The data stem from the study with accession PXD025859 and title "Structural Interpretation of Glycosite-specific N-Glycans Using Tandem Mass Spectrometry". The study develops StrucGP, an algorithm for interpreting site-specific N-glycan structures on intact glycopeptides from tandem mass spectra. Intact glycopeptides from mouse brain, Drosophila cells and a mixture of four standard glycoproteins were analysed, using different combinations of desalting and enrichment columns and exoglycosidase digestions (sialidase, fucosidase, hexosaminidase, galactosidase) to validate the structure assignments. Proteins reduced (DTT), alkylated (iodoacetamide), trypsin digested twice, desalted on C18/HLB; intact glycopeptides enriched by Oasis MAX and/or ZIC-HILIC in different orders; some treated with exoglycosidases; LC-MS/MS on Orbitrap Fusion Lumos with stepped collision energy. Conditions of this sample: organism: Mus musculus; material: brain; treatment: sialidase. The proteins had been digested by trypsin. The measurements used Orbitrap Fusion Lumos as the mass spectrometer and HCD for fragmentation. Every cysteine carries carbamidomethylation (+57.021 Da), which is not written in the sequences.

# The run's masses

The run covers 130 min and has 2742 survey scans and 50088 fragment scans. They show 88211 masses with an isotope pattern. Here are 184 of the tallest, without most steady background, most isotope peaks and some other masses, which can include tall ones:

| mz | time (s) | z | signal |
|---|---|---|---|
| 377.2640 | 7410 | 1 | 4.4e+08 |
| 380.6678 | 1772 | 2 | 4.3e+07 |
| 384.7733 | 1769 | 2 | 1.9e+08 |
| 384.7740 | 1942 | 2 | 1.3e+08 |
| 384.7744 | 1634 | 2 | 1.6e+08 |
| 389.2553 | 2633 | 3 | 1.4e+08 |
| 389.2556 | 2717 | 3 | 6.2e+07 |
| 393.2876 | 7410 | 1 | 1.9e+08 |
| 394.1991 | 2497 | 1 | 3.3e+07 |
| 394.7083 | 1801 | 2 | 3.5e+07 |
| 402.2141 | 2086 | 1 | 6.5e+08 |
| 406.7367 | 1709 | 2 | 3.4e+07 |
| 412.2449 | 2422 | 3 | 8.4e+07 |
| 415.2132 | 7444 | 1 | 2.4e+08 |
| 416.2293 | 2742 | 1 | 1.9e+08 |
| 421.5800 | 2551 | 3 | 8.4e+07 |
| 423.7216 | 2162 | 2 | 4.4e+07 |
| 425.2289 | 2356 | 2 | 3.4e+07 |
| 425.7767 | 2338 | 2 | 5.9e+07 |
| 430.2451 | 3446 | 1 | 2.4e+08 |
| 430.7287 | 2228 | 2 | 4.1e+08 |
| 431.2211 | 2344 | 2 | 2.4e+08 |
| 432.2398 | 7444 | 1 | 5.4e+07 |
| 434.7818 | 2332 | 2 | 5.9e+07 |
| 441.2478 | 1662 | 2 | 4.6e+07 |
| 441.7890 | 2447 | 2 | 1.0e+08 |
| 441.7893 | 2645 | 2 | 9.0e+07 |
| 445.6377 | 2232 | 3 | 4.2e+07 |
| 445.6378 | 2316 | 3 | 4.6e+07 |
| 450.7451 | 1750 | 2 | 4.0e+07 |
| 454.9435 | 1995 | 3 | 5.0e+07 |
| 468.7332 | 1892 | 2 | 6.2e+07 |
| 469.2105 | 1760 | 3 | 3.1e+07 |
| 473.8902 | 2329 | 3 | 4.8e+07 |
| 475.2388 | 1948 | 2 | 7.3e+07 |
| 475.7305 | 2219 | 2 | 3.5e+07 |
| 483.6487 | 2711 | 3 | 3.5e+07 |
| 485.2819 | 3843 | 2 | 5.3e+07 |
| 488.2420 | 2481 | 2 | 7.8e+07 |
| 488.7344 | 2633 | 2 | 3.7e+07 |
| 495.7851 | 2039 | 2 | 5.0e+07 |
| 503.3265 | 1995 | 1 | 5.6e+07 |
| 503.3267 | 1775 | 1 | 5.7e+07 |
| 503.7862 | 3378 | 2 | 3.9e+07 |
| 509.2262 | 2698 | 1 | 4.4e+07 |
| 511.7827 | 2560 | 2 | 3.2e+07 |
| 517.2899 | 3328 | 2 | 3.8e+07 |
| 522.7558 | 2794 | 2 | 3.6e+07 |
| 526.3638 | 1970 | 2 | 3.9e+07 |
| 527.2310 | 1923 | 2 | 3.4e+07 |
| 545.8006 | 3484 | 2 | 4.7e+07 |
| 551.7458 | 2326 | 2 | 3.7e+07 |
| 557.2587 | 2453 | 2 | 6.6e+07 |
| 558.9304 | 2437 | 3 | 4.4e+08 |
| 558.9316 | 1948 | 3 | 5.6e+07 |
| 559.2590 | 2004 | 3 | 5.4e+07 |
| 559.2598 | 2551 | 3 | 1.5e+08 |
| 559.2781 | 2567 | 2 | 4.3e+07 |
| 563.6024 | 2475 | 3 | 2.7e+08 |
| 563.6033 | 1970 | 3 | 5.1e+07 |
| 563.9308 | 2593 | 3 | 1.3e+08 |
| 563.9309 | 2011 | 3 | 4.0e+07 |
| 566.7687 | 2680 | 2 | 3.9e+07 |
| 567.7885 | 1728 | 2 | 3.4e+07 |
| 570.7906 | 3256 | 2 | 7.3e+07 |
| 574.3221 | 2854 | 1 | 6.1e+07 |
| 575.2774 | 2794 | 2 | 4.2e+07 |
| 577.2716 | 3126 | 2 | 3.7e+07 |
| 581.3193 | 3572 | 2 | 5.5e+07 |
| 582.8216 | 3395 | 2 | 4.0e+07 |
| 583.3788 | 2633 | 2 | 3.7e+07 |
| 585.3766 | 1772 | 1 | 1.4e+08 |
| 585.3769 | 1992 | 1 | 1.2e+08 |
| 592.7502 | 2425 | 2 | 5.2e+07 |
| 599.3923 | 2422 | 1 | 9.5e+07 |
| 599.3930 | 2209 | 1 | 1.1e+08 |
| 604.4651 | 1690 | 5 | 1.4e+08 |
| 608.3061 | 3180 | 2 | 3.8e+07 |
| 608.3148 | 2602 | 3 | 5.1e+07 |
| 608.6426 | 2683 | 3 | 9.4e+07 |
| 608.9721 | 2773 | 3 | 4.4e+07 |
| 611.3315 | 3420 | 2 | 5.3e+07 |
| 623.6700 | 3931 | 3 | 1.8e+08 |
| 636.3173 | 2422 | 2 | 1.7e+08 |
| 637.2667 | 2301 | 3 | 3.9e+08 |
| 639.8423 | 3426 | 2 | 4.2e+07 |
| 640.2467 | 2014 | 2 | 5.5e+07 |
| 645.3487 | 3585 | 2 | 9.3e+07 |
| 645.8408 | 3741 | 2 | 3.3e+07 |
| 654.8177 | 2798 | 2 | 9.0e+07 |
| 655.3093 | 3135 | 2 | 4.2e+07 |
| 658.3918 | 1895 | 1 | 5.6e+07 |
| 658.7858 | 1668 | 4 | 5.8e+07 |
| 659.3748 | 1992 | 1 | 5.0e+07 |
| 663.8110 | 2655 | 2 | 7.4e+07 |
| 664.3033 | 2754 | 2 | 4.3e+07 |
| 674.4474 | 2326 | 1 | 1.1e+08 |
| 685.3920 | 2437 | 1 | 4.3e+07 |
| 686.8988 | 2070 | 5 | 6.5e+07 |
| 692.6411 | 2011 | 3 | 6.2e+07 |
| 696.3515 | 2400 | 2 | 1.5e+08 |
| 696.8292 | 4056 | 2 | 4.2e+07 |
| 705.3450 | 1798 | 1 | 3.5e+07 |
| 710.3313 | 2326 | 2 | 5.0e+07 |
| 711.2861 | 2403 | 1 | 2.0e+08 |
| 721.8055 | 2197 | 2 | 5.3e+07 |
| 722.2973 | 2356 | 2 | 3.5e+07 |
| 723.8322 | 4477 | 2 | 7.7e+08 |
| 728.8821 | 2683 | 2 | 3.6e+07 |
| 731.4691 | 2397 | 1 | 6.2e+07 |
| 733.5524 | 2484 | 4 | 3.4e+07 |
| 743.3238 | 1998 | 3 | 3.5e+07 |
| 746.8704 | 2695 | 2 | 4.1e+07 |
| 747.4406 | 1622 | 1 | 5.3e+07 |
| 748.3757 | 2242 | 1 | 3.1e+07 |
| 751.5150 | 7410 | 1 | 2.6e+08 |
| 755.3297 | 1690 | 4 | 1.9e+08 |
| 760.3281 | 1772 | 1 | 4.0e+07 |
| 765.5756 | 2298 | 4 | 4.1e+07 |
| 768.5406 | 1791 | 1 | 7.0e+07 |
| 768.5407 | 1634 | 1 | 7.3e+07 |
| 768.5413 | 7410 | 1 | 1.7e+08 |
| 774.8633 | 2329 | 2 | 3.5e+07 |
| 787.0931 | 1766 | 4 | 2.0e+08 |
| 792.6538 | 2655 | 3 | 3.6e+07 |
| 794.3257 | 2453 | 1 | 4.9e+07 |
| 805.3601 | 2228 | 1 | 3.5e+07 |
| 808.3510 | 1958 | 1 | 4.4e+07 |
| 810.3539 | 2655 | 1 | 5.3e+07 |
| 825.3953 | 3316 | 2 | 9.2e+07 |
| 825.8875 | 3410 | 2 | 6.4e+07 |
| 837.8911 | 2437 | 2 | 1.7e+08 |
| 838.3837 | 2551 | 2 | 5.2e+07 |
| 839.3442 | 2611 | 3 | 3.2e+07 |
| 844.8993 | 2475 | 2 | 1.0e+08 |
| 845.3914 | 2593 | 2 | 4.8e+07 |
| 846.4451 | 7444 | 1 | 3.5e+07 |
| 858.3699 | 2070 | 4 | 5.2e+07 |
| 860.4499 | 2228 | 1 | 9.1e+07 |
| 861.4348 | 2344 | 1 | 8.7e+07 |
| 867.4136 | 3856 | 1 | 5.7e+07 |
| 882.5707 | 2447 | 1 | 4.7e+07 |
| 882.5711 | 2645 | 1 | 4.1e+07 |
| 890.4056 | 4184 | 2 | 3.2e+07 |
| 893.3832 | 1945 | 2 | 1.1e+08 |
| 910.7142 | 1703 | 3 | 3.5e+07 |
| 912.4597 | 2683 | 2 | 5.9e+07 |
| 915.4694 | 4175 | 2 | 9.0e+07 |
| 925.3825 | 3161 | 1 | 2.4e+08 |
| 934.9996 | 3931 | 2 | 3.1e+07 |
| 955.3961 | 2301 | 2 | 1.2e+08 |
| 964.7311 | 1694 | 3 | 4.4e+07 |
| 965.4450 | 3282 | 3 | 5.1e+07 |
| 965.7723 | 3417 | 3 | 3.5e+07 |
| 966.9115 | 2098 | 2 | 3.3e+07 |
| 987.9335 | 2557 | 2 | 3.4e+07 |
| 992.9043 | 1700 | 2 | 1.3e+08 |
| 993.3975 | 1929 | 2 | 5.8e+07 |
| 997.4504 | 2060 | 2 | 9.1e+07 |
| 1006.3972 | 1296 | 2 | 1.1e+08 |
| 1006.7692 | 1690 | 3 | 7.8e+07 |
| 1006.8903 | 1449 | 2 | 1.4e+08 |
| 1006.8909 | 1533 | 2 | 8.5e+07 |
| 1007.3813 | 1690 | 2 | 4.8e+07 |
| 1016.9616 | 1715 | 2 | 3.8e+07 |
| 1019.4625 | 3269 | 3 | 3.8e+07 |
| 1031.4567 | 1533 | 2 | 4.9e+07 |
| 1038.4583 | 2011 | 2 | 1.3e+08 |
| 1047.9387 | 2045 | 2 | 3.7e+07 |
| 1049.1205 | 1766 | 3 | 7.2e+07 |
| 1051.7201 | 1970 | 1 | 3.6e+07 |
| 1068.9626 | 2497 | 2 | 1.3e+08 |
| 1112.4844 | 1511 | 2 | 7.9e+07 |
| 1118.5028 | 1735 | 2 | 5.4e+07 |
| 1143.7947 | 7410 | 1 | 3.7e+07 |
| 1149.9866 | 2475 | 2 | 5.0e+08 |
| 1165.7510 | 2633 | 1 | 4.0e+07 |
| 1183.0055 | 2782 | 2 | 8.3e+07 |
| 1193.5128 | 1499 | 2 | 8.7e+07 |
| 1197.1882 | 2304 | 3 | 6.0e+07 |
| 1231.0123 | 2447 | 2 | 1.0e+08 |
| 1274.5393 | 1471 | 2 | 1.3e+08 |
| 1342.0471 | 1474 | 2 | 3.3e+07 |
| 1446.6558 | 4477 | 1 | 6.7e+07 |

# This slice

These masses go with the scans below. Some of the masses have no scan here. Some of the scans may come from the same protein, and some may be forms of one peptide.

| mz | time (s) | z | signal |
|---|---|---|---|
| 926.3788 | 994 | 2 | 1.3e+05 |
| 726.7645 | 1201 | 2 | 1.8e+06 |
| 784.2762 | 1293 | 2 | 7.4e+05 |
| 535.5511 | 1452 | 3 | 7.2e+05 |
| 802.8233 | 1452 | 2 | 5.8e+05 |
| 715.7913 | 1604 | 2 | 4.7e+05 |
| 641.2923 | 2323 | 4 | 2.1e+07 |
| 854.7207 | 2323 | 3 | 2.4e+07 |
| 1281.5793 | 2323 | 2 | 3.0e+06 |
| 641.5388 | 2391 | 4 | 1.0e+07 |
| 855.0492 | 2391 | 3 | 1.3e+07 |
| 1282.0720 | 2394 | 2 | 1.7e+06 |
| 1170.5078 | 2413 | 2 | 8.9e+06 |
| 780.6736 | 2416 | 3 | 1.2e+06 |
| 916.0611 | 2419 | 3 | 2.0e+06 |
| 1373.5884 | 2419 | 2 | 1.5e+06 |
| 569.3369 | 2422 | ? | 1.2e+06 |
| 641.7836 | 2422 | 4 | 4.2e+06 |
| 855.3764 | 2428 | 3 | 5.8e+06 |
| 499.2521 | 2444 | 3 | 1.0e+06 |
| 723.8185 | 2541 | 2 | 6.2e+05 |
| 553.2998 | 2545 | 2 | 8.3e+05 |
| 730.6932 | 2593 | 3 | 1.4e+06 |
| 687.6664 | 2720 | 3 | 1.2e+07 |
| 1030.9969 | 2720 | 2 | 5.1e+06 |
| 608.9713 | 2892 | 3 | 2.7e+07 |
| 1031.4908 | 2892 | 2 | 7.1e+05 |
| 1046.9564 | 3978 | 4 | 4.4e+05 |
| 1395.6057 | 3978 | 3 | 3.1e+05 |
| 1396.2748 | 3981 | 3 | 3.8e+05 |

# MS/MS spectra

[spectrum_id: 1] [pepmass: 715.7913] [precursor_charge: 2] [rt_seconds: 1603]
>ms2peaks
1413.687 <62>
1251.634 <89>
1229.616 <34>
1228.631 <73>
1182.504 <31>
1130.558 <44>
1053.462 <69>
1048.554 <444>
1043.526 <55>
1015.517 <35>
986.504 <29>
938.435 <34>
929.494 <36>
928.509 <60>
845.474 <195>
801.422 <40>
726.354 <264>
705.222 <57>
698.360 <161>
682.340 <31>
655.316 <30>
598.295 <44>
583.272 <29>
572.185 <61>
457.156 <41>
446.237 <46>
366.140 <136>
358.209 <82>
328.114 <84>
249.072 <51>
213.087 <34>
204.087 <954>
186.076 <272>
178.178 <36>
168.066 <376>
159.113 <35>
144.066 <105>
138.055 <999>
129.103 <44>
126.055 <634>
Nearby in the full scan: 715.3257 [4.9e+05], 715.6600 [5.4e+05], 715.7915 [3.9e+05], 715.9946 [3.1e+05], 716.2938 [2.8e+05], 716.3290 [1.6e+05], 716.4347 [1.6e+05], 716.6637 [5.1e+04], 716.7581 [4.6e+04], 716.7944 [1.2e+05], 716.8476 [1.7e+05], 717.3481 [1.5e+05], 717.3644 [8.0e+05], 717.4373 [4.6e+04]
Best match: RPGATDGAPDDEDD
Confidence: highly likely, 90%
What each peak is: y2 = 249.072, y6 = 705.222, b6 = 598.295, b7 = 655.316, b8 = 726.354, b10 = 938.435, b11 = 1053.462, b12 = 1182.504, a8 = 698.360

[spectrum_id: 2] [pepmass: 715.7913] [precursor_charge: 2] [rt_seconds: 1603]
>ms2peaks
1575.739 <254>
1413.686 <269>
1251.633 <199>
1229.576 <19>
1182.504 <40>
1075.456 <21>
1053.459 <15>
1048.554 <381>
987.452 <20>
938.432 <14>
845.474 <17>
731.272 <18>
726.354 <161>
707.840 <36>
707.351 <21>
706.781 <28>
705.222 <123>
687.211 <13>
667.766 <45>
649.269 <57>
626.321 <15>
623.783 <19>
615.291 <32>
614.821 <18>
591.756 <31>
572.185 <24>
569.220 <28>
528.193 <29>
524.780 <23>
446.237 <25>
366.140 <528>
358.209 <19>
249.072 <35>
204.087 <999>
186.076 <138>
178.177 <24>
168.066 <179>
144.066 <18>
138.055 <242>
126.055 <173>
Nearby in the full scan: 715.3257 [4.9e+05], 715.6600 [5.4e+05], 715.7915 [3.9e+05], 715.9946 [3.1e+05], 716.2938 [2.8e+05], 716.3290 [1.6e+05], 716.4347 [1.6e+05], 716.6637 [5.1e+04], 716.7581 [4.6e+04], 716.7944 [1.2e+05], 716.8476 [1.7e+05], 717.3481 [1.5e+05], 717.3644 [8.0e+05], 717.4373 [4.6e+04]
Same precursor as scan 1 and at about the same time. Shared peaks include scan 1's b8, b10, b11, b12, y2 and y6.
Best match: RPGATDGAPDDEDD
Confidence: highly likely, 90%
What each peak is: y2 = 249.072, y6 = 705.222, b8 = 726.354, b10 = 938.432, b11 = 1053.459, b12 = 1182.504, b12^2 = 591.756, b13^2 = 649.269, y6-H2O = 687.211, precursor-H2O^2 = 706.781

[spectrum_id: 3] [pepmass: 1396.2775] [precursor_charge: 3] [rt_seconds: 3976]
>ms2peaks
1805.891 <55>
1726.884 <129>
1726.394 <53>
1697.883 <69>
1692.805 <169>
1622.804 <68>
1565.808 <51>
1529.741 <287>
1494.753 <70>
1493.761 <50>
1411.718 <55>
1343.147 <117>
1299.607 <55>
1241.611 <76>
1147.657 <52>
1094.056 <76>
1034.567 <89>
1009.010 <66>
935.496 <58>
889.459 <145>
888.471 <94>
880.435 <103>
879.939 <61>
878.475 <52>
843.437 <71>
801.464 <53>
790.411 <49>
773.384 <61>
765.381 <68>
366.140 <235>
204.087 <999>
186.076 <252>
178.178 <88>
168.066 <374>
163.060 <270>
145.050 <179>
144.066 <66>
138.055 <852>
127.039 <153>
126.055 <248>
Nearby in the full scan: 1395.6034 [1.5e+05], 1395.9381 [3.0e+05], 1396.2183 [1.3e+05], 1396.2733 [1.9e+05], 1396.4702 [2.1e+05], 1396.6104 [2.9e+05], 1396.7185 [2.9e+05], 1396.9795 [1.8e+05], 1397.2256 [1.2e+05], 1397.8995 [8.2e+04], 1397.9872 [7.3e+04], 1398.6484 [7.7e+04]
Best match: ANYSLQIYPDESHYFHSVALK plus an N-glycan near 1705 Da; its composition is open
Confidence: highly likely, 90%
What each peak is: y7 = 801.464, y13 = 1529.741, y13^2 = 765.381, y14 = 1692.805, y15 = 1805.891, b7 = 790.411, b7-NH3 = 773.384, ox HexNAc fragment = 138.055, ox HexNAc fragment = 144.066, ox HexNAc-2H2O = 168.066, ox HexNAc-H2O = 186.076, ox HexNAc = 204.087, ox HexHexNAc = 366.140, Y0^2 = 1241.611, Y1^2 = 1343.147

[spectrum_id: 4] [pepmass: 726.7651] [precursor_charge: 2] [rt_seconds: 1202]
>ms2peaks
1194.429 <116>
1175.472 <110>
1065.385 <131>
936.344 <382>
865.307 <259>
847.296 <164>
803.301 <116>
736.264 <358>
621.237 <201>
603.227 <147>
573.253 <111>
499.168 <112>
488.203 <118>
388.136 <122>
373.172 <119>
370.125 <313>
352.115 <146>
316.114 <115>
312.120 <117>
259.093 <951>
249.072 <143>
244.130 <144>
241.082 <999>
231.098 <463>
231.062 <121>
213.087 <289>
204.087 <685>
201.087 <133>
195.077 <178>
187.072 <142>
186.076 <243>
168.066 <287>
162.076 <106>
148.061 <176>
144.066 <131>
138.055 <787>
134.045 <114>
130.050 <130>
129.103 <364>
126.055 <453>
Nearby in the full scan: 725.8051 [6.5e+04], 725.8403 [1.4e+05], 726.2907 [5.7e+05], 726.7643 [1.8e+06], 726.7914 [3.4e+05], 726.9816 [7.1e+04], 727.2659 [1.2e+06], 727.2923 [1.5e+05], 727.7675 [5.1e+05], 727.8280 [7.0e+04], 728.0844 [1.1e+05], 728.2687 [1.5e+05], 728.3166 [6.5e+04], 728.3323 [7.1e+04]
Best match: EEEEAEDKEDDD
Confidence: almost certain, 99%
What each peak is: y1 = 134.045, y2 = 249.072, y5 = 621.237, y6 = 736.264, y7 = 865.307, y8 = 936.344, y9 = 1065.385, y10 = 1194.429, b2 = 259.093, b3 = 388.136, y2-H2O = 231.062, y5-H2O = 603.227, y7-H2O = 847.296, b2-H2O = 241.082, b3-H2O = 370.125, b4-H2O = 499.168, a2 = 231.098, int. EA = 201.087, int. DK = 244.130, int. AED = 316.114, int. EDK = 373.172, int. DKED = 488.203

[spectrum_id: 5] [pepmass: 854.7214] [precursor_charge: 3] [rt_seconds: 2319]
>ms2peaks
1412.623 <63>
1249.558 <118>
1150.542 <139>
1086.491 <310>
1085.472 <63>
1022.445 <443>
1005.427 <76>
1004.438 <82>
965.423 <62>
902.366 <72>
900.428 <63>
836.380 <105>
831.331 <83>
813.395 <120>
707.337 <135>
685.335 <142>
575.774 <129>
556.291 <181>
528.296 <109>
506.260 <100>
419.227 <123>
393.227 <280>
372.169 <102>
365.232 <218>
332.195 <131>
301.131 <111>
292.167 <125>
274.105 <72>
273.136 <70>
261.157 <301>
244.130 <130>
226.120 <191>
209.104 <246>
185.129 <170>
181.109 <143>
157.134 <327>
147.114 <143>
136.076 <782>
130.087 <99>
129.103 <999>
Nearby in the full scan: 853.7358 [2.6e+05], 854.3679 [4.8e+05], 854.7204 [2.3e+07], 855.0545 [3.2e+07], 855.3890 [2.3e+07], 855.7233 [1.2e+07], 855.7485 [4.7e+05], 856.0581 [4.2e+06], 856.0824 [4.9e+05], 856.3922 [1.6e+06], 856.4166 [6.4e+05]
Best match: AIAHYEQSADYYKGEESNSSANK
Confidence: almost certain, 99%
What each peak is: y1 = 147.114, y2 = 261.157, y3 = 332.195, y4 = 419.227, y5 = 506.260, y7 = 707.337, y8 = 836.380, y9 = 965.423, y10 = 1022.445, y11 = 1150.542, y11^2 = 575.774, y19^2 = 1085.472, b2 = 185.129, b4 = 393.227, b5 = 556.291, b6 = 685.335, b7 = 813.395, b8 = 900.428, b10 = 1086.491, b11 = 1249.558, b12 = 1412.623, y1-H2O = 129.103, y1-NH3 = 130.087, y2-NH3 = 244.130, y10-H2O = 1004.438, y10-NH3 = 1005.427, a2 = 157.134, a4 = 365.232, a5 = 528.296, int. AH-CO = 181.109, int. AH = 209.104, int. HY-CO = 273.136, int. SAD = 274.105, int. YK = 292.167, int. HY = 301.131, int. AHY = 372.169, immonium Y = 136.076

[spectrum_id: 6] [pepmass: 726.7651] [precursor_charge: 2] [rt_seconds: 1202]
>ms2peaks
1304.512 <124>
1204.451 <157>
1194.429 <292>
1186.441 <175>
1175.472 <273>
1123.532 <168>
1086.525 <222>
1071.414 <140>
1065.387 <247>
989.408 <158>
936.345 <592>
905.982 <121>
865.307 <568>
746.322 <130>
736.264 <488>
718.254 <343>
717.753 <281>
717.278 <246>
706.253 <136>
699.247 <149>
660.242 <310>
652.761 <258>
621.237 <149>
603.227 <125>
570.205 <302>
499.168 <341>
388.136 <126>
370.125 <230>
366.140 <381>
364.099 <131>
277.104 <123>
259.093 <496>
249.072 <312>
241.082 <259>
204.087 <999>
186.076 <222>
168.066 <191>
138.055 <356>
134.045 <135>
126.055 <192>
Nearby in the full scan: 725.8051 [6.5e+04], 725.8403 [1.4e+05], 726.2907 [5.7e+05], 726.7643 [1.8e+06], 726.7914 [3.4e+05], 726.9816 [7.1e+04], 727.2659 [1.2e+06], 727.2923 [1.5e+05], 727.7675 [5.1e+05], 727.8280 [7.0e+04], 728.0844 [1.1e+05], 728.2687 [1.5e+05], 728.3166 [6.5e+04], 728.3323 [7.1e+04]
Same precursor as scan 4 and at about the same time. Shared peaks include that scan's y1, y2, y5, y6, y7, y8, y9 and y10.
Best match: EEEEAEDKEDDD
Confidence: almost certain, 99%
What each peak is: y1 = 134.045, y2 = 249.072, y3 = 364.099, y5 = 621.237, y6 = 736.264, y7 = 865.307, y8 = 936.345, y9 = 1065.387, y10 = 1194.429, b2 = 259.093, b3 = 388.136, b10 = 1204.451, b11^2 = 660.242, y5-H2O = 603.227, b2-H2O = 241.082, b3-H2O = 370.125, b4-H2O = 499.168, b5-H2O = 570.205, b6-H2O = 699.247, b9-H2O = 1071.414, b10-H2O = 1186.441, precursor-H2O^2 = 717.753, precursor-NH3^2 = 718.254

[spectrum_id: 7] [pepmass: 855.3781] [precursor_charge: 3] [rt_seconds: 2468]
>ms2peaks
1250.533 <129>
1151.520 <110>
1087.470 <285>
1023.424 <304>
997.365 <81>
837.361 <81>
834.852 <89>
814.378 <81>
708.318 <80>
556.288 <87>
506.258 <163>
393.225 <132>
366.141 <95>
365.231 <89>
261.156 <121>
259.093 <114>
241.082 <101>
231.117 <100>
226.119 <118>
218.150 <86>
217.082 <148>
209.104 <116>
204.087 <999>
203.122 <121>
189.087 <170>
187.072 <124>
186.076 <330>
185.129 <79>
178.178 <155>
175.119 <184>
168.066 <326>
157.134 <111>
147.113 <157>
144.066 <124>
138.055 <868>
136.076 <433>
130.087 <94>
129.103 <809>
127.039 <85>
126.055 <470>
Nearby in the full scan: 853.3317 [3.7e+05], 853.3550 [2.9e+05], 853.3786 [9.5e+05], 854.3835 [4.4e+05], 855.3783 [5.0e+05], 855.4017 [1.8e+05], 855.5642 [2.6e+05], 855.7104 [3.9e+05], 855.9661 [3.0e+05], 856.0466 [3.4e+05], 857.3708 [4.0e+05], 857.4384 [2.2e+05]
Against scan 5, the neutral mass is about 1.97 Da heavier. Recurring here: scan 5's b2, b4, b5, y1, y2 and y5.
Best match: AIAHYEQ[Deamidated]SADYYKGEESN[Deamidated]SSANK
Confidence: highly likely, 95%
What each peak is: y1 = 147.113, y2 = 261.156, y5 = 506.258, y7 = 708.318, y8 = 837.361, y10 = 1023.424, y11 = 1151.520, b2 = 185.129, b4 = 393.225, b5 = 556.288, b7 = 814.378, b10 = 1087.470, b11 = 1250.533, y1-H2O = 129.103, y1-NH3 = 130.087, a2 = 157.134, a4 = 365.231, immonium Y = 136.076

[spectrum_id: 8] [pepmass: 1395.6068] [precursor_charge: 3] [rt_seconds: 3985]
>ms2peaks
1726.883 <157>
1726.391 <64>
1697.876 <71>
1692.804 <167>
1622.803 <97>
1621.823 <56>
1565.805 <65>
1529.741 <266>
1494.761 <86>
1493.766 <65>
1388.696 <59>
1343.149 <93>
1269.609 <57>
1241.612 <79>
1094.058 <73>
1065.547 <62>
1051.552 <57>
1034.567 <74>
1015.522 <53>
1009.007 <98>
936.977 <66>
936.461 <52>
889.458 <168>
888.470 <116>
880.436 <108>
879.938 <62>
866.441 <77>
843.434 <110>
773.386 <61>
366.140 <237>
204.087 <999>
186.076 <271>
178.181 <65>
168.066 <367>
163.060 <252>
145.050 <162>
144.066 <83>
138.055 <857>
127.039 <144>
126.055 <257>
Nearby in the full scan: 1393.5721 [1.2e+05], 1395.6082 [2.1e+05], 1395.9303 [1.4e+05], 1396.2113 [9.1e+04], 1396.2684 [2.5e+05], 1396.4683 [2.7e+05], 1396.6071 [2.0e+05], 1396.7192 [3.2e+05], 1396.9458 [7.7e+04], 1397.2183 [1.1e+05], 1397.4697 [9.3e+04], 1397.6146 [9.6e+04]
Best match: none found

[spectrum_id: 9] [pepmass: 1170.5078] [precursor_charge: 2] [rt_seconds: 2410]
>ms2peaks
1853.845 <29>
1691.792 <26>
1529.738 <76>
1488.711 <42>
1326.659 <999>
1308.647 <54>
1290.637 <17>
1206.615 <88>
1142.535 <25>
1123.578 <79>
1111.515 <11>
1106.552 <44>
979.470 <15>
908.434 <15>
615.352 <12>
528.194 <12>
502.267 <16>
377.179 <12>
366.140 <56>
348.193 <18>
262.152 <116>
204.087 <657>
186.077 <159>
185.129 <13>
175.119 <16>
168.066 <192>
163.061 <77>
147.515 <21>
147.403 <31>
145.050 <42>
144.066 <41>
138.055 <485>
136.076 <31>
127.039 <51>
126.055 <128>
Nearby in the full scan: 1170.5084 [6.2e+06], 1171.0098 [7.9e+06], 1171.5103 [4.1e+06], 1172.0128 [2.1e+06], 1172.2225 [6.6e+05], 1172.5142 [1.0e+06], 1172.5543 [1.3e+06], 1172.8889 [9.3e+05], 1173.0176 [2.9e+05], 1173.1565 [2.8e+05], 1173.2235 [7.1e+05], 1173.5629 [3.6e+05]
Best match: LAYATIN[Glycan:HexNAc2Hex5]DSR
Confidence: highly likely, 90%
What each peak is: y1 = 175.119, y2 = 262.152, y3 = 377.179, b2 = 185.129, b3 = 348.193, b5-H2O = 502.267, b6-H2O = 615.352, ox HexNAc fragment = 138.055, ox HexNAc fragment = 144.066, ox HexNAc-2H2O = 168.066, ox HexNAc-H2O = 186.077, ox HexNAc = 204.087, ox HexHexNAc = 366.140, ox Hex2HexNAc = 528.194, Y0 = 1123.578, Y1 = 1326.659, Y2 = 1529.738, Y3 = 1691.792, Y4 = 1853.845, immonium Y = 136.076

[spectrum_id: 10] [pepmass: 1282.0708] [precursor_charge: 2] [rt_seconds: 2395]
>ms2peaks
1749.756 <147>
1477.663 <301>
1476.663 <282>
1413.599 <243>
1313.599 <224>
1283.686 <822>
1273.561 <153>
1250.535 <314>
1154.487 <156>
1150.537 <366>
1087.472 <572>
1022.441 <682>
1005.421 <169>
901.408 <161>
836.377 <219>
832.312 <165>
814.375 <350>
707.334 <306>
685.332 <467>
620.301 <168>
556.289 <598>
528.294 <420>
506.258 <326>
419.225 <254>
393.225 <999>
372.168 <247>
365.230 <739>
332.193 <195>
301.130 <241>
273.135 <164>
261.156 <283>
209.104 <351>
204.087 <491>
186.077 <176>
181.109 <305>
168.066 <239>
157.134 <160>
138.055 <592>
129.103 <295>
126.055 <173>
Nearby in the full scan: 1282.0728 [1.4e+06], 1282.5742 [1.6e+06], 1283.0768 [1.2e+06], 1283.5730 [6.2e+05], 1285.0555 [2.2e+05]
Compared with scan 7, this peptide measures about 0.99 Da lighter. The peaks in common include scan 7's b4, b5, b7, b10, b11, y2 and y5. Shifted by that mass: scan 7's y7 to 707.334, y8 to 836.377, y10 to 1022.441, y11 to 1150.537.
Best match: AIAHYEQ[Deamidated]SADYYKGEESNSSANK
Confidence: almost certain, 99%
What each peak is: y2 = 261.156, y3 = 332.193, y4 = 419.225, y5 = 506.258, y6 = 620.301, y7 = 707.334, y8 = 836.377, y10 = 1022.441, y11 = 1150.537, y12 = 1313.599, y13 = 1476.663, y16 = 1749.756, y20^2 = 1154.487, b4 = 393.225, b5 = 556.289, b6 = 685.332, b7 = 814.375, b8 = 901.408, b10 = 1087.472, b11 = 1250.535, b12 = 1413.599, y1-H2O = 129.103, y10-NH3 = 1005.421, a2 = 157.134, a4 = 365.230, a5 = 528.294, precursor-NH3^2 = 1273.561, int. AH-CO = 181.109, int. AH = 209.104, int. HY-CO = 273.135, int. HY = 301.130, int. AHY = 372.168, y13 M+1 = 1477.663

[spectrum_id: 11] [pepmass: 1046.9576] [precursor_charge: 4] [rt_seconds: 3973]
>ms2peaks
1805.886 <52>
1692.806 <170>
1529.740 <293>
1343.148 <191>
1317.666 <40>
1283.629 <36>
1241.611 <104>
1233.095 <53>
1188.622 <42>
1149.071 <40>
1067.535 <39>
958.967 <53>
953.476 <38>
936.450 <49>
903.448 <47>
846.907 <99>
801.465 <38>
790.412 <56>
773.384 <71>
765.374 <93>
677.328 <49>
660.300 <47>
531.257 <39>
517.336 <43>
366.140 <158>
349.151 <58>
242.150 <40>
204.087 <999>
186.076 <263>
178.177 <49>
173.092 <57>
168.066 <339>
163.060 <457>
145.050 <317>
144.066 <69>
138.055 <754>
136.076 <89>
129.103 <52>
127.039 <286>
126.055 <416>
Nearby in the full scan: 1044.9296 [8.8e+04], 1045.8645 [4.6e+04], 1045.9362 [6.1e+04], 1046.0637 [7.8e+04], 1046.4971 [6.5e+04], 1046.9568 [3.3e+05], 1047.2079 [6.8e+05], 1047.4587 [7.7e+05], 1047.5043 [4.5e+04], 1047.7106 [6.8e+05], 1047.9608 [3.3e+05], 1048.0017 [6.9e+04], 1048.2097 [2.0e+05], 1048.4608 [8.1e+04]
Best match: AN[Glycan:HexNAc2Hex8]YSLQIYPDESHYFHSVALK
Confidence: highly likely, 90%
What each peak is: y5 = 517.336, y7 = 801.465, y10 = 1188.622, y11 = 1317.666, y13 = 1529.740, y13^2 = 765.374, y14 = 1692.806, y14^2 = 846.907, y15 = 1805.886, y15^2 = 903.448, y18^2 = 1067.535, y19^2 = 1149.071, b3 = 349.151, b6 = 677.328, b7 = 790.412, b8 = 953.476, y1-H2O = 129.103, y16-NH3^2 = 958.967, b5-H2O = 531.257, b6-NH3 = 660.300, b7-NH3 = 773.384, b8-NH3 = 936.450, ox HexNAc fragment = 138.055, ox HexNAc fragment = 144.066, ox HexNAc-2H2O = 168.066, ox HexNAc-H2O = 186.076, ox HexNAc = 204.087, ox HexHexNAc = 366.140, Y0^2 = 1241.611, Y1^2 = 1343.148, int. LQ = 242.150, immonium Y = 136.076

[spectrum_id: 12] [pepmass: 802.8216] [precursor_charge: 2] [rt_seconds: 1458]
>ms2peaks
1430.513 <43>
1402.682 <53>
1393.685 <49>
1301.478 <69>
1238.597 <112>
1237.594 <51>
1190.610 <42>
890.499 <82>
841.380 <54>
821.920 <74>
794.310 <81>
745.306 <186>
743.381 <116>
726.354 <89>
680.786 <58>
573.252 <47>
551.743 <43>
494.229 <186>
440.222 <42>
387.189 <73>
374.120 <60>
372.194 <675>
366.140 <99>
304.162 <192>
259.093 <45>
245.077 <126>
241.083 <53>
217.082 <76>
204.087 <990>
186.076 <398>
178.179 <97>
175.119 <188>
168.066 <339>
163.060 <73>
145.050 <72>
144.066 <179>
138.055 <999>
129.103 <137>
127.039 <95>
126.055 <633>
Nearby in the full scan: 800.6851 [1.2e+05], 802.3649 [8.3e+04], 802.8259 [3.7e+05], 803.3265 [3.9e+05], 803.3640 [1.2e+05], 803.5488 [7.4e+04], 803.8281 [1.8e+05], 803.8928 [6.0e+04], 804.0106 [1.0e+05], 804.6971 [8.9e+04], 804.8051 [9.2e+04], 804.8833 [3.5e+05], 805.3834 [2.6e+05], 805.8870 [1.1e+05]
Best match: DEEEDEDGPREER
Confidence: almost certain, 99%
What each peak is: y1 = 175.119, y2 = 304.162, y6 = 743.381, y6^2 = 372.194, y8^2 = 494.229, y9^2 = 551.743, y11^2 = 680.786, y12^2 = 745.306, b2 = 245.077, b3 = 374.120, b11 = 1301.478, b12 = 1430.513, y6-NH3 = 726.354, y7-NH3 = 841.380, a2 = 217.082, precursor-NH3^2 = 794.310, int. GPRE = 440.222

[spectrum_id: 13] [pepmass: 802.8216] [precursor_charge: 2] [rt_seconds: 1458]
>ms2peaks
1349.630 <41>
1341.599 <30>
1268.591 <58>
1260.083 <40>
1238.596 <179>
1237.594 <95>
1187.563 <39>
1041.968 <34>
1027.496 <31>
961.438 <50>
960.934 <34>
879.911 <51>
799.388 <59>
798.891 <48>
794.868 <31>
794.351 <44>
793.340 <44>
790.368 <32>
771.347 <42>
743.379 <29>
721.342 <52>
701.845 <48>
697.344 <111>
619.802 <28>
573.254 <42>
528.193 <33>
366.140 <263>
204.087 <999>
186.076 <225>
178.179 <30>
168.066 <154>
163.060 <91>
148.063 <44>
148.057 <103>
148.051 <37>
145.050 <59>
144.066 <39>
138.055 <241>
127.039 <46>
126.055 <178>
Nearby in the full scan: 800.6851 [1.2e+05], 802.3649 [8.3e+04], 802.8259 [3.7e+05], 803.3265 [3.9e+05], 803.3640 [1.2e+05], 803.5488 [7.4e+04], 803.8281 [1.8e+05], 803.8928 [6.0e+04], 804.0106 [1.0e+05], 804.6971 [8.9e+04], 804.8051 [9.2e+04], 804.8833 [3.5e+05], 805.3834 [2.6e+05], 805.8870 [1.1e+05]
Best match: DEEEDEDGPREER
Confidence: about even, 60%
What each peak is: y6 = 743.379

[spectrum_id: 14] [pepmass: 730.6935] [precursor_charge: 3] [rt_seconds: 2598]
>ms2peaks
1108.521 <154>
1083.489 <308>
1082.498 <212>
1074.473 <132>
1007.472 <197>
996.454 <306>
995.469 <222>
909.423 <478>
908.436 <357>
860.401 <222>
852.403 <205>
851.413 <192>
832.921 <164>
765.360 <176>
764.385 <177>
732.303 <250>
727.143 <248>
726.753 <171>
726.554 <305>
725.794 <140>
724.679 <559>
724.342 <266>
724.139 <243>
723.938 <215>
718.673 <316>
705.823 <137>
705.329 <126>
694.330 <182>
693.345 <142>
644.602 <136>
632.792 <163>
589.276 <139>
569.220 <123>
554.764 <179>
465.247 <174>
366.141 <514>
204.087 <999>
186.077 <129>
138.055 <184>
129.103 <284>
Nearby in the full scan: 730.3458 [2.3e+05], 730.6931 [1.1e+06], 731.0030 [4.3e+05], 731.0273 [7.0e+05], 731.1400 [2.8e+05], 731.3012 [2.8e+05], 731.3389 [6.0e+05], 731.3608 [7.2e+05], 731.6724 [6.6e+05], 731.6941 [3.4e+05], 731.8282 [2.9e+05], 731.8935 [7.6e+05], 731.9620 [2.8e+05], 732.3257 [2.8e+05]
Best match: KLLEAHEEQ[Deamidated]NSEAYTEAVK
Confidence: less likely, 20%
Close rivals: KLLEAHEEQN[Deamidated]SEAYTEAVK [less likely, 15%]
Positional isomers that this scan does not fully resolve.
What each peak is under the best match: b12^2 = 705.329, y1-H2O = 129.103, y6-NH3 = 693.345, y7-NH3 = 764.385, precursor-H2O^3 = 724.679

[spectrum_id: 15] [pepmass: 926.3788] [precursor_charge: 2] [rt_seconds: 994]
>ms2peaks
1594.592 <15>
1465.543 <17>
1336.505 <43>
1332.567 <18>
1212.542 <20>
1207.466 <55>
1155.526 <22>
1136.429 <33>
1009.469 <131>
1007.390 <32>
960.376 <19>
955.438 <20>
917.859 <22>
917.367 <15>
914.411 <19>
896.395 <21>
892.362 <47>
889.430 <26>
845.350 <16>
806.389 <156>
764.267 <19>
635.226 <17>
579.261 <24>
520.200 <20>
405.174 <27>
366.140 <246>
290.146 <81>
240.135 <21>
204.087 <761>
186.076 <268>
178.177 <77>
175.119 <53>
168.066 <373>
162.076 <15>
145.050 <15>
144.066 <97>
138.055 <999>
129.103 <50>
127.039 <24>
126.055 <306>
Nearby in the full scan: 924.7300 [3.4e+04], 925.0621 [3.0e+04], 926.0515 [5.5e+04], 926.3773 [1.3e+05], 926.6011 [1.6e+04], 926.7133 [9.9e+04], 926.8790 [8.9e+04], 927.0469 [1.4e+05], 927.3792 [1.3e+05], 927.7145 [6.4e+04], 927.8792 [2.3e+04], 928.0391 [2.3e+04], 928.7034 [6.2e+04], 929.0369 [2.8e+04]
Best match: KEEEEAEDKEDDDDR
Confidence: highly likely, 90%
What each peak is: y1 = 175.119, y2 = 290.146, y3 = 405.174, y4 = 520.200, y5 = 635.226, y6 = 764.267, y7 = 892.362, y8 = 1007.390, y9 = 1136.429, y10 = 1207.466, y11 = 1336.505, y12 = 1465.543, y13 = 1594.592, b7 = 845.350, b8 = 960.376, b2-H2O = 240.135, precursor-H2O^2 = 917.367, precursor-NH3^2 = 917.859

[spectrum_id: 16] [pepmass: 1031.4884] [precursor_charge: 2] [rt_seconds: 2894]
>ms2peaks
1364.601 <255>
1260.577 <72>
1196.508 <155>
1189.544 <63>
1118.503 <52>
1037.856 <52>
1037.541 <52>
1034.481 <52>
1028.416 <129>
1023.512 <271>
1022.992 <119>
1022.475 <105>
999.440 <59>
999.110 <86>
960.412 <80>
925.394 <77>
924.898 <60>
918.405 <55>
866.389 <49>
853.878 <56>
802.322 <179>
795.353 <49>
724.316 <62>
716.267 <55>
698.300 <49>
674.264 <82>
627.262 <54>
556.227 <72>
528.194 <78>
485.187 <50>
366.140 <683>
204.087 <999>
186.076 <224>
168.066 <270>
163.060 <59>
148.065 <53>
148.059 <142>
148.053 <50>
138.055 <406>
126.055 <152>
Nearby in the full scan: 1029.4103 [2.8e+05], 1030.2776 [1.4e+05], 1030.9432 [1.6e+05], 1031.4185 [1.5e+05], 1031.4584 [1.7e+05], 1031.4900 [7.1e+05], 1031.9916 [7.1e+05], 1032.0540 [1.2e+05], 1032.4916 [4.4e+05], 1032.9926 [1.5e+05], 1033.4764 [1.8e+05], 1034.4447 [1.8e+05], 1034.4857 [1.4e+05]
Best match: no peptide assigned

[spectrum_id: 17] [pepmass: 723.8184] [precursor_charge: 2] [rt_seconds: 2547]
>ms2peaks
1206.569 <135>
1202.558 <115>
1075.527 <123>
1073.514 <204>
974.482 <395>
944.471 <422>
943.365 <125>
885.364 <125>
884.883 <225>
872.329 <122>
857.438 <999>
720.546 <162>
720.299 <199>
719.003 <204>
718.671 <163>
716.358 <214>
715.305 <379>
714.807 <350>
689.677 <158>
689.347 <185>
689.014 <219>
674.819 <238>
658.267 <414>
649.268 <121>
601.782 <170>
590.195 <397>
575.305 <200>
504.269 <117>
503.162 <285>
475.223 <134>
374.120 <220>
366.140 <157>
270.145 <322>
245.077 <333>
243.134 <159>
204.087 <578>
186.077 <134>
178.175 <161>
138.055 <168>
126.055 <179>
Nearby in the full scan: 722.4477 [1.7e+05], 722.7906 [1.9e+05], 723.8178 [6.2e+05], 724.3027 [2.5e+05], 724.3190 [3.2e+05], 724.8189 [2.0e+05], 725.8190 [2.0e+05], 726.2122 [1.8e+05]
Best match: DEEESPGQAKDEL
Confidence: almost certain, 99%
What each peak is: y4 = 504.269, y5 = 575.305, y8 = 857.438, y9 = 944.471, y10 = 1073.514, y11 = 1202.558, y11^2 = 601.782, b2 = 245.077, b3 = 374.120, b4 = 503.162, b5 = 590.195, b8 = 872.329, b9 = 943.365, b12^2 = 658.267, y2-H2O = 243.134, b12-H2O^2 = 649.268, precursor-H2O^2 = 714.807, precursor-NH3^2 = 715.305

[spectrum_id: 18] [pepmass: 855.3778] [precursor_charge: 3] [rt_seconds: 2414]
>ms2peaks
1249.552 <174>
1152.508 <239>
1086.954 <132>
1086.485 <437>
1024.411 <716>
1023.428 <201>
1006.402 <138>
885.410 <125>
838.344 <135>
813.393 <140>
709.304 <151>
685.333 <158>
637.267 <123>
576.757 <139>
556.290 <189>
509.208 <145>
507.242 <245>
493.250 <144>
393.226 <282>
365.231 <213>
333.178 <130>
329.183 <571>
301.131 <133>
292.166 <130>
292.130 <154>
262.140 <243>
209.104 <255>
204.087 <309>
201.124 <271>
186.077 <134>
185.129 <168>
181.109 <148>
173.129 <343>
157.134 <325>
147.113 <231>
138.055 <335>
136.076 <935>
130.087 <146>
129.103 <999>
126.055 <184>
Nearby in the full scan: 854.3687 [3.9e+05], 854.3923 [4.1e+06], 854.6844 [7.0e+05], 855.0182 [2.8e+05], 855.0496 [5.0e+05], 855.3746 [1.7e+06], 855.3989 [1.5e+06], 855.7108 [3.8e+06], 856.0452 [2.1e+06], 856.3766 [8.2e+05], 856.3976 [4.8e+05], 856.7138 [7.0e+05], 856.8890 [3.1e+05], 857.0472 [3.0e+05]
Same precursor as scan 7. A modification may sit on another residue here, which would move the fragments between the two sites. Recurring here: scan 7's b2, b4, b5 and y1.
Best match: AIAHYEQSADYYKGEESN[Deamidated]SSAN[Deamidated]K
Confidence: almost certain, 98%
What each peak is: y1 = 147.113, y2 = 262.140, y3 = 333.178, y5 = 507.242, y7 = 709.304, y8 = 838.344, y10 = 1024.411, y11 = 1152.508, y11^2 = 576.757, b2 = 185.129, b4 = 393.226, b5 = 556.290, b6 = 685.333, b7 = 813.393, b10 = 1086.485, b11 = 1249.552, y1-H2O = 129.103, y1-NH3 = 130.087, y10-H2O = 1006.402, a2 = 157.134, a4 = 365.231, int. AH-CO = 181.109, int. AH = 209.104, int. YK = 292.166, int. HY = 301.131, immonium Y = 136.076

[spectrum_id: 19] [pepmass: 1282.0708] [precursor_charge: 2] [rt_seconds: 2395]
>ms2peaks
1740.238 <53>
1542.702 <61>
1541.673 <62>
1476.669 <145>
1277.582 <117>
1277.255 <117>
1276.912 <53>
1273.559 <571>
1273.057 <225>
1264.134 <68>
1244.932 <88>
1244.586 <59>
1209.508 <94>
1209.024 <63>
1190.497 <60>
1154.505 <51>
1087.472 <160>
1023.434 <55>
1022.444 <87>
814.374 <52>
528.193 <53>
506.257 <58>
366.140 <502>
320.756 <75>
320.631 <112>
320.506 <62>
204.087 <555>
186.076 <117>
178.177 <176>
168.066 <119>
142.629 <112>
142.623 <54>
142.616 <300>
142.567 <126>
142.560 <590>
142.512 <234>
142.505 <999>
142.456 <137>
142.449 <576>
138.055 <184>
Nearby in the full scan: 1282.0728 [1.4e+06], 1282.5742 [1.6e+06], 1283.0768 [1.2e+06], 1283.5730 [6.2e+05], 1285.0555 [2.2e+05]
Same precursor as scan 10 and at about the same time. Shared peaks include scan 10's b7, b10, y5, y10, y13 and y20^2.
Best match: AIAHYEQ[Deamidated]SADYYKGEESNSSANK
Confidence: more likely than not, 80%
What each peak is: y5 = 506.257, y10 = 1022.444, y13 = 1476.669, y20^2 = 1154.505, b7 = 814.374, b10 = 1087.472, b13 = 1541.673, b22^2 = 1209.024, precursor-H2O^2 = 1273.057, precursor-NH3^2 = 1273.559

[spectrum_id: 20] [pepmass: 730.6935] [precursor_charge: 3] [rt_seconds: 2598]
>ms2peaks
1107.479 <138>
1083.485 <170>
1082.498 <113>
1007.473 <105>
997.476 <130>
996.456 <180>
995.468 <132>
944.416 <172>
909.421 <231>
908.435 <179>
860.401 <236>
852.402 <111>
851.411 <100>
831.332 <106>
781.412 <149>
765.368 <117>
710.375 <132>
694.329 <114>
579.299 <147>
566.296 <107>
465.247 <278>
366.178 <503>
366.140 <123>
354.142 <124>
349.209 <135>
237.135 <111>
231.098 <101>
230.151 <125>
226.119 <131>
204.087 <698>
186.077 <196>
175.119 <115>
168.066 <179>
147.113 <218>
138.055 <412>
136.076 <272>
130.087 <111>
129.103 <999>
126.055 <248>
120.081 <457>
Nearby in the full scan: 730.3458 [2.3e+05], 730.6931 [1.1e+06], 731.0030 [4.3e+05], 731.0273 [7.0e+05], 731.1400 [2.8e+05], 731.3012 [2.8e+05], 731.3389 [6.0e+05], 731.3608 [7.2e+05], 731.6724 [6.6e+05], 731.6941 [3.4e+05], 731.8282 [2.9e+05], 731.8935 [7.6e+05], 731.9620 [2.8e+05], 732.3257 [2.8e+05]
Best match: KLLEAHEEQN[Deamidated]SEAYTEAVK
Confidence: less likely, 30%
Close rivals: KLLEAHEEQ[Deamidated]NSEAYTEAVK [less likely, 20%]
Positional isomers that this scan does not fully resolve.
What each peak is under the best match: y1 = 147.113, y6 = 710.375, y7 = 781.412, y9 = 997.476, y1-H2O = 129.103, y1-NH3 = 130.087, immonium Y = 136.076

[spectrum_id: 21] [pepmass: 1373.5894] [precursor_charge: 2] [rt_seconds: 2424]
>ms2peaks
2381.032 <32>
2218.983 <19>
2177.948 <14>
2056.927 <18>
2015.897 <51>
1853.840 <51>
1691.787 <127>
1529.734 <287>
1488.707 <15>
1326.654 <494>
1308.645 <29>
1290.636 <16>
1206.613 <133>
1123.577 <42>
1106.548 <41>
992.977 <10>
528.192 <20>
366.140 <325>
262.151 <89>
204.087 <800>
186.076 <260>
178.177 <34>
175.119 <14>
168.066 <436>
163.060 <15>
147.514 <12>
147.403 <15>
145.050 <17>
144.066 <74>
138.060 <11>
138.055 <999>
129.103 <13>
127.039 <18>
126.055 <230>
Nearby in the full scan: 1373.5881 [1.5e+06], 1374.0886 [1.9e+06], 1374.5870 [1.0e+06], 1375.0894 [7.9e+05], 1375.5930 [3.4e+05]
Best match: LAYATIN[Glycan:HexNAc4Hex5]DSR
Confidence: highly likely, 90%
What each peak is: y1 = 175.119, y2 = 262.151, ox HexNAc fragment = 138.055, ox HexNAc fragment = 144.066, ox HexNAc-2H2O = 168.066, ox HexNAc-H2O = 186.076, ox HexNAc = 204.087, ox HexHexNAc = 366.140, ox Hex2HexNAc = 528.192, Y0 = 1123.577, Y1 = 1326.654, Y2 = 1529.734, Y3 = 1691.787, Y4 = 1853.840, Y5 = 2015.897

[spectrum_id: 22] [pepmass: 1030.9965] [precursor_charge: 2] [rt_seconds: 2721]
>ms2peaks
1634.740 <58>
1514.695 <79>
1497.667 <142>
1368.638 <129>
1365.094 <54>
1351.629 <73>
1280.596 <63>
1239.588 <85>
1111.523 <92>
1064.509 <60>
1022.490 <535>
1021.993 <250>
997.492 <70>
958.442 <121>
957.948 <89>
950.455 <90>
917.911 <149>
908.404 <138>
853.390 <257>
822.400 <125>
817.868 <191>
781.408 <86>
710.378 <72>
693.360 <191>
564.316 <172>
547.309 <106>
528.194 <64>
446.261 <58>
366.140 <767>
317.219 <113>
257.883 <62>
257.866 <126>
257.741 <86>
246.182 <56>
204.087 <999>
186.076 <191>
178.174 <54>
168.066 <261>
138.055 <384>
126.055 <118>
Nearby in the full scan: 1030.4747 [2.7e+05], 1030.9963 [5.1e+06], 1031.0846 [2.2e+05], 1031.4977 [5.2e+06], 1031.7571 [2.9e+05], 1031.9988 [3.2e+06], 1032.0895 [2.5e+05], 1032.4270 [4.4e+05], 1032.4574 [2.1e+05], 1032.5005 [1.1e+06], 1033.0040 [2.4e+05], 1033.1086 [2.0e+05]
Best match: LLEAHEEQNSEAYTEAVK
Confidence: almost certain, 99%
What each peak is: y2 = 246.182, y3 = 317.219, y4 = 446.261, y5 = 547.309, y6 = 710.378, y7 = 781.408, y9 = 997.492, y10 = 1111.523, y11 = 1239.588, y12 = 1368.638, y13 = 1497.667, y14 = 1634.740, y14^2 = 817.868, y15^2 = 853.390, y16^2 = 917.911, b5 = 564.316, b6 = 693.360, b7 = 822.400, b8 = 950.455, b9 = 1064.509, b11 = 1280.596, b12 = 1351.629, b13 = 1514.695, b16^2 = 908.404, b17^2 = 957.948, precursor-H2O^2 = 1021.993, precursor-NH3^2 = 1022.490, b17^2 M+1 = 958.442

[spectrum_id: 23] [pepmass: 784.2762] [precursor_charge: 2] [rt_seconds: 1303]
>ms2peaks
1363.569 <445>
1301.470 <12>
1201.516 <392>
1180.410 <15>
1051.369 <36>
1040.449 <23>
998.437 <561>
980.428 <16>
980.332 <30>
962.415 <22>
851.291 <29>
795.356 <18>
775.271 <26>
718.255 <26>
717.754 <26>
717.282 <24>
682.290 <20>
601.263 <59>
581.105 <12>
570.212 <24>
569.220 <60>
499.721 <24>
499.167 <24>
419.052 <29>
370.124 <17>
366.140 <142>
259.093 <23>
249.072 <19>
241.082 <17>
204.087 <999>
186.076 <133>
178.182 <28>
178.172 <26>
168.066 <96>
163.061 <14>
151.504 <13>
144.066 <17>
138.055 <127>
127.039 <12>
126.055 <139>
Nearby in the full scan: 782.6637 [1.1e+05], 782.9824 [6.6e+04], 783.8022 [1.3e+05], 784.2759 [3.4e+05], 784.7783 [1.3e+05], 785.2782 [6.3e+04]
Compared with scan 4, this peptide measures about 115.02 Da heavier. Recurring here: scan 4's b2 and y2. Shifted by that mass: that scan's y6 to 851.291 (y7 here), y7 to 980.332 (y8 here), y8 to 1051.369 (y9 here), y9 to 1180.410 (y10 here).
Best match: EEEEAEDKEDDDD
Confidence: highly likely, 90%
What each peak is: y2 = 249.072, y7 = 851.291, y8 = 980.332, y9 = 1051.369, y10 = 1180.410, b2 = 259.093, b12^2 = 717.754, y6-H2O = 718.255, b2-H2O = 241.082, b3-H2O = 370.124, b4-H2O = 499.167, b11-H2O = 1301.470, precursor-H2O^2 = 775.271

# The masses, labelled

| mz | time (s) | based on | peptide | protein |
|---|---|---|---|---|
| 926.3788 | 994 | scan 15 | KEEEEAEDKEDDDDR | Calr |
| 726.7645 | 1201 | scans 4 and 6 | EEEEAEDKEDDD | Calr |
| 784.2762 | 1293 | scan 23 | EEEEAEDKEDDDD | Calr |
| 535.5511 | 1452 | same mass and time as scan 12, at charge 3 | DEEEDEDGPREER | Slc8a2 |
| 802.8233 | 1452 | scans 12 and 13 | DEEEDEDGPREER | Slc8a2 |
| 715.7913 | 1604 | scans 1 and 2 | RPGATDGAPDDEDD | Slc8a2 |
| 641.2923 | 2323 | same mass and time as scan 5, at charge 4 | AIAHYEQSADYYKGEESNSSANK | Napb (or a close relative) |
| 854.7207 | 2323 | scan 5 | AIAHYEQSADYYKGEESNSSANK | Napb (or a close relative) |
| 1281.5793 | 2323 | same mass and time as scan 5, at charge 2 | AIAHYEQSADYYKGEESNSSANK | Napb (or a close relative) |
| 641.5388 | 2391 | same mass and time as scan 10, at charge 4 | AIAHYEQ[Deamidated]SADYYKGEESNSSANK | Napb (or a close relative) |
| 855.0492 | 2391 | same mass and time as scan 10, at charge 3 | AIAHYEQ[Deamidated]SADYYKGEESNSSANK | Napb (or a close relative) |
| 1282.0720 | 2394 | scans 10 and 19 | AIAHYEQ[Deamidated]SADYYKGEESNSSANK | Napb (or a close relative) |
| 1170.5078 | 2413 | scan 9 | LAYATIN[Glycan:HexNAc2Hex5]DSR | Dpp6 |
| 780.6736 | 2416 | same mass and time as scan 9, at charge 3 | LAYATIN[Glycan:HexNAc2Hex5]DSR | Dpp6 |
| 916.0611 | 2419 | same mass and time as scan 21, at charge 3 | LAYATIN[Glycan:HexNAc4Hex5]DSR | Dpp6 |
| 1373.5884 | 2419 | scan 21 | LAYATIN[Glycan:HexNAc4Hex5]DSR | Dpp6 |
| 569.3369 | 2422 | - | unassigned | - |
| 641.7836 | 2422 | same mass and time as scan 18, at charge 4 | AIAHYEQSADYYKGEESN[Deamidated]SSAN[Deamidated]K | Napb (or a close relative) |
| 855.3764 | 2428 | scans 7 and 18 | AIAHYEQSADYYKGEESN[Deamidated]SSAN[Deamidated]K | Napb (or a close relative) |
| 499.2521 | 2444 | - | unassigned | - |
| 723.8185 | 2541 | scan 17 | DEEESPGQAKDEL | Calr |
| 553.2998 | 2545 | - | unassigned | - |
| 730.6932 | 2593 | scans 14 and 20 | KLLEAHEEQN[Deamidated]SEAYTEAVK (only a guess) | Napb, if the peptide is right |
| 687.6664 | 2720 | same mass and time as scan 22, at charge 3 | LLEAHEEQNSEAYTEAVK | Napb |
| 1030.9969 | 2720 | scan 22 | LLEAHEEQNSEAYTEAVK | Napb |
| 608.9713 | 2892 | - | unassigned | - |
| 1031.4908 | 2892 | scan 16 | unassigned | - |
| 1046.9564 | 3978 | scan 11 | AN[Glycan:HexNAc2Hex8]YSLQIYPDESHYFHSVALK | Dpp6 |
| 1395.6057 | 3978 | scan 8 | unassigned | - |
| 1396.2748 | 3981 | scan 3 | ANYSLQIYPDESHYFHSVALK with an N-glycan of about 1705 Da, composition not settled | Dpp6 |

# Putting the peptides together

- Scans 1, 2 and 12: 2 peptides of Sodium/calcium exchanger 2 (Slc8a2, Q8K596). These scans cover residues 378-391 and 705-717 of its 921 residues. Scan 13 may belong here too.
- Scans 3, 9, 11 and 21: 2 peptides of A-type potassium channel modulatory protein DPP6 (Dpp6, Q9Z218). These scans cover residues 252-261 and 751-771 of its 804 residues.
- Scans 4, 6, 15, 17 and 23: 4 peptides of Calreticulin (Calr, P14211). These scans cover residues 377-391 and 404-416 of its 416 residues.
- Scans 5, 7, 10, 18 and 22: 2 peptides of Beta-soluble NSF attachment protein (Napb, P28663). These scans cover residues 141-163 and 247-264 of its 298 residues. 1 of the peptides could also come from a close relative. Scans 14, 19 and 20 may belong here too.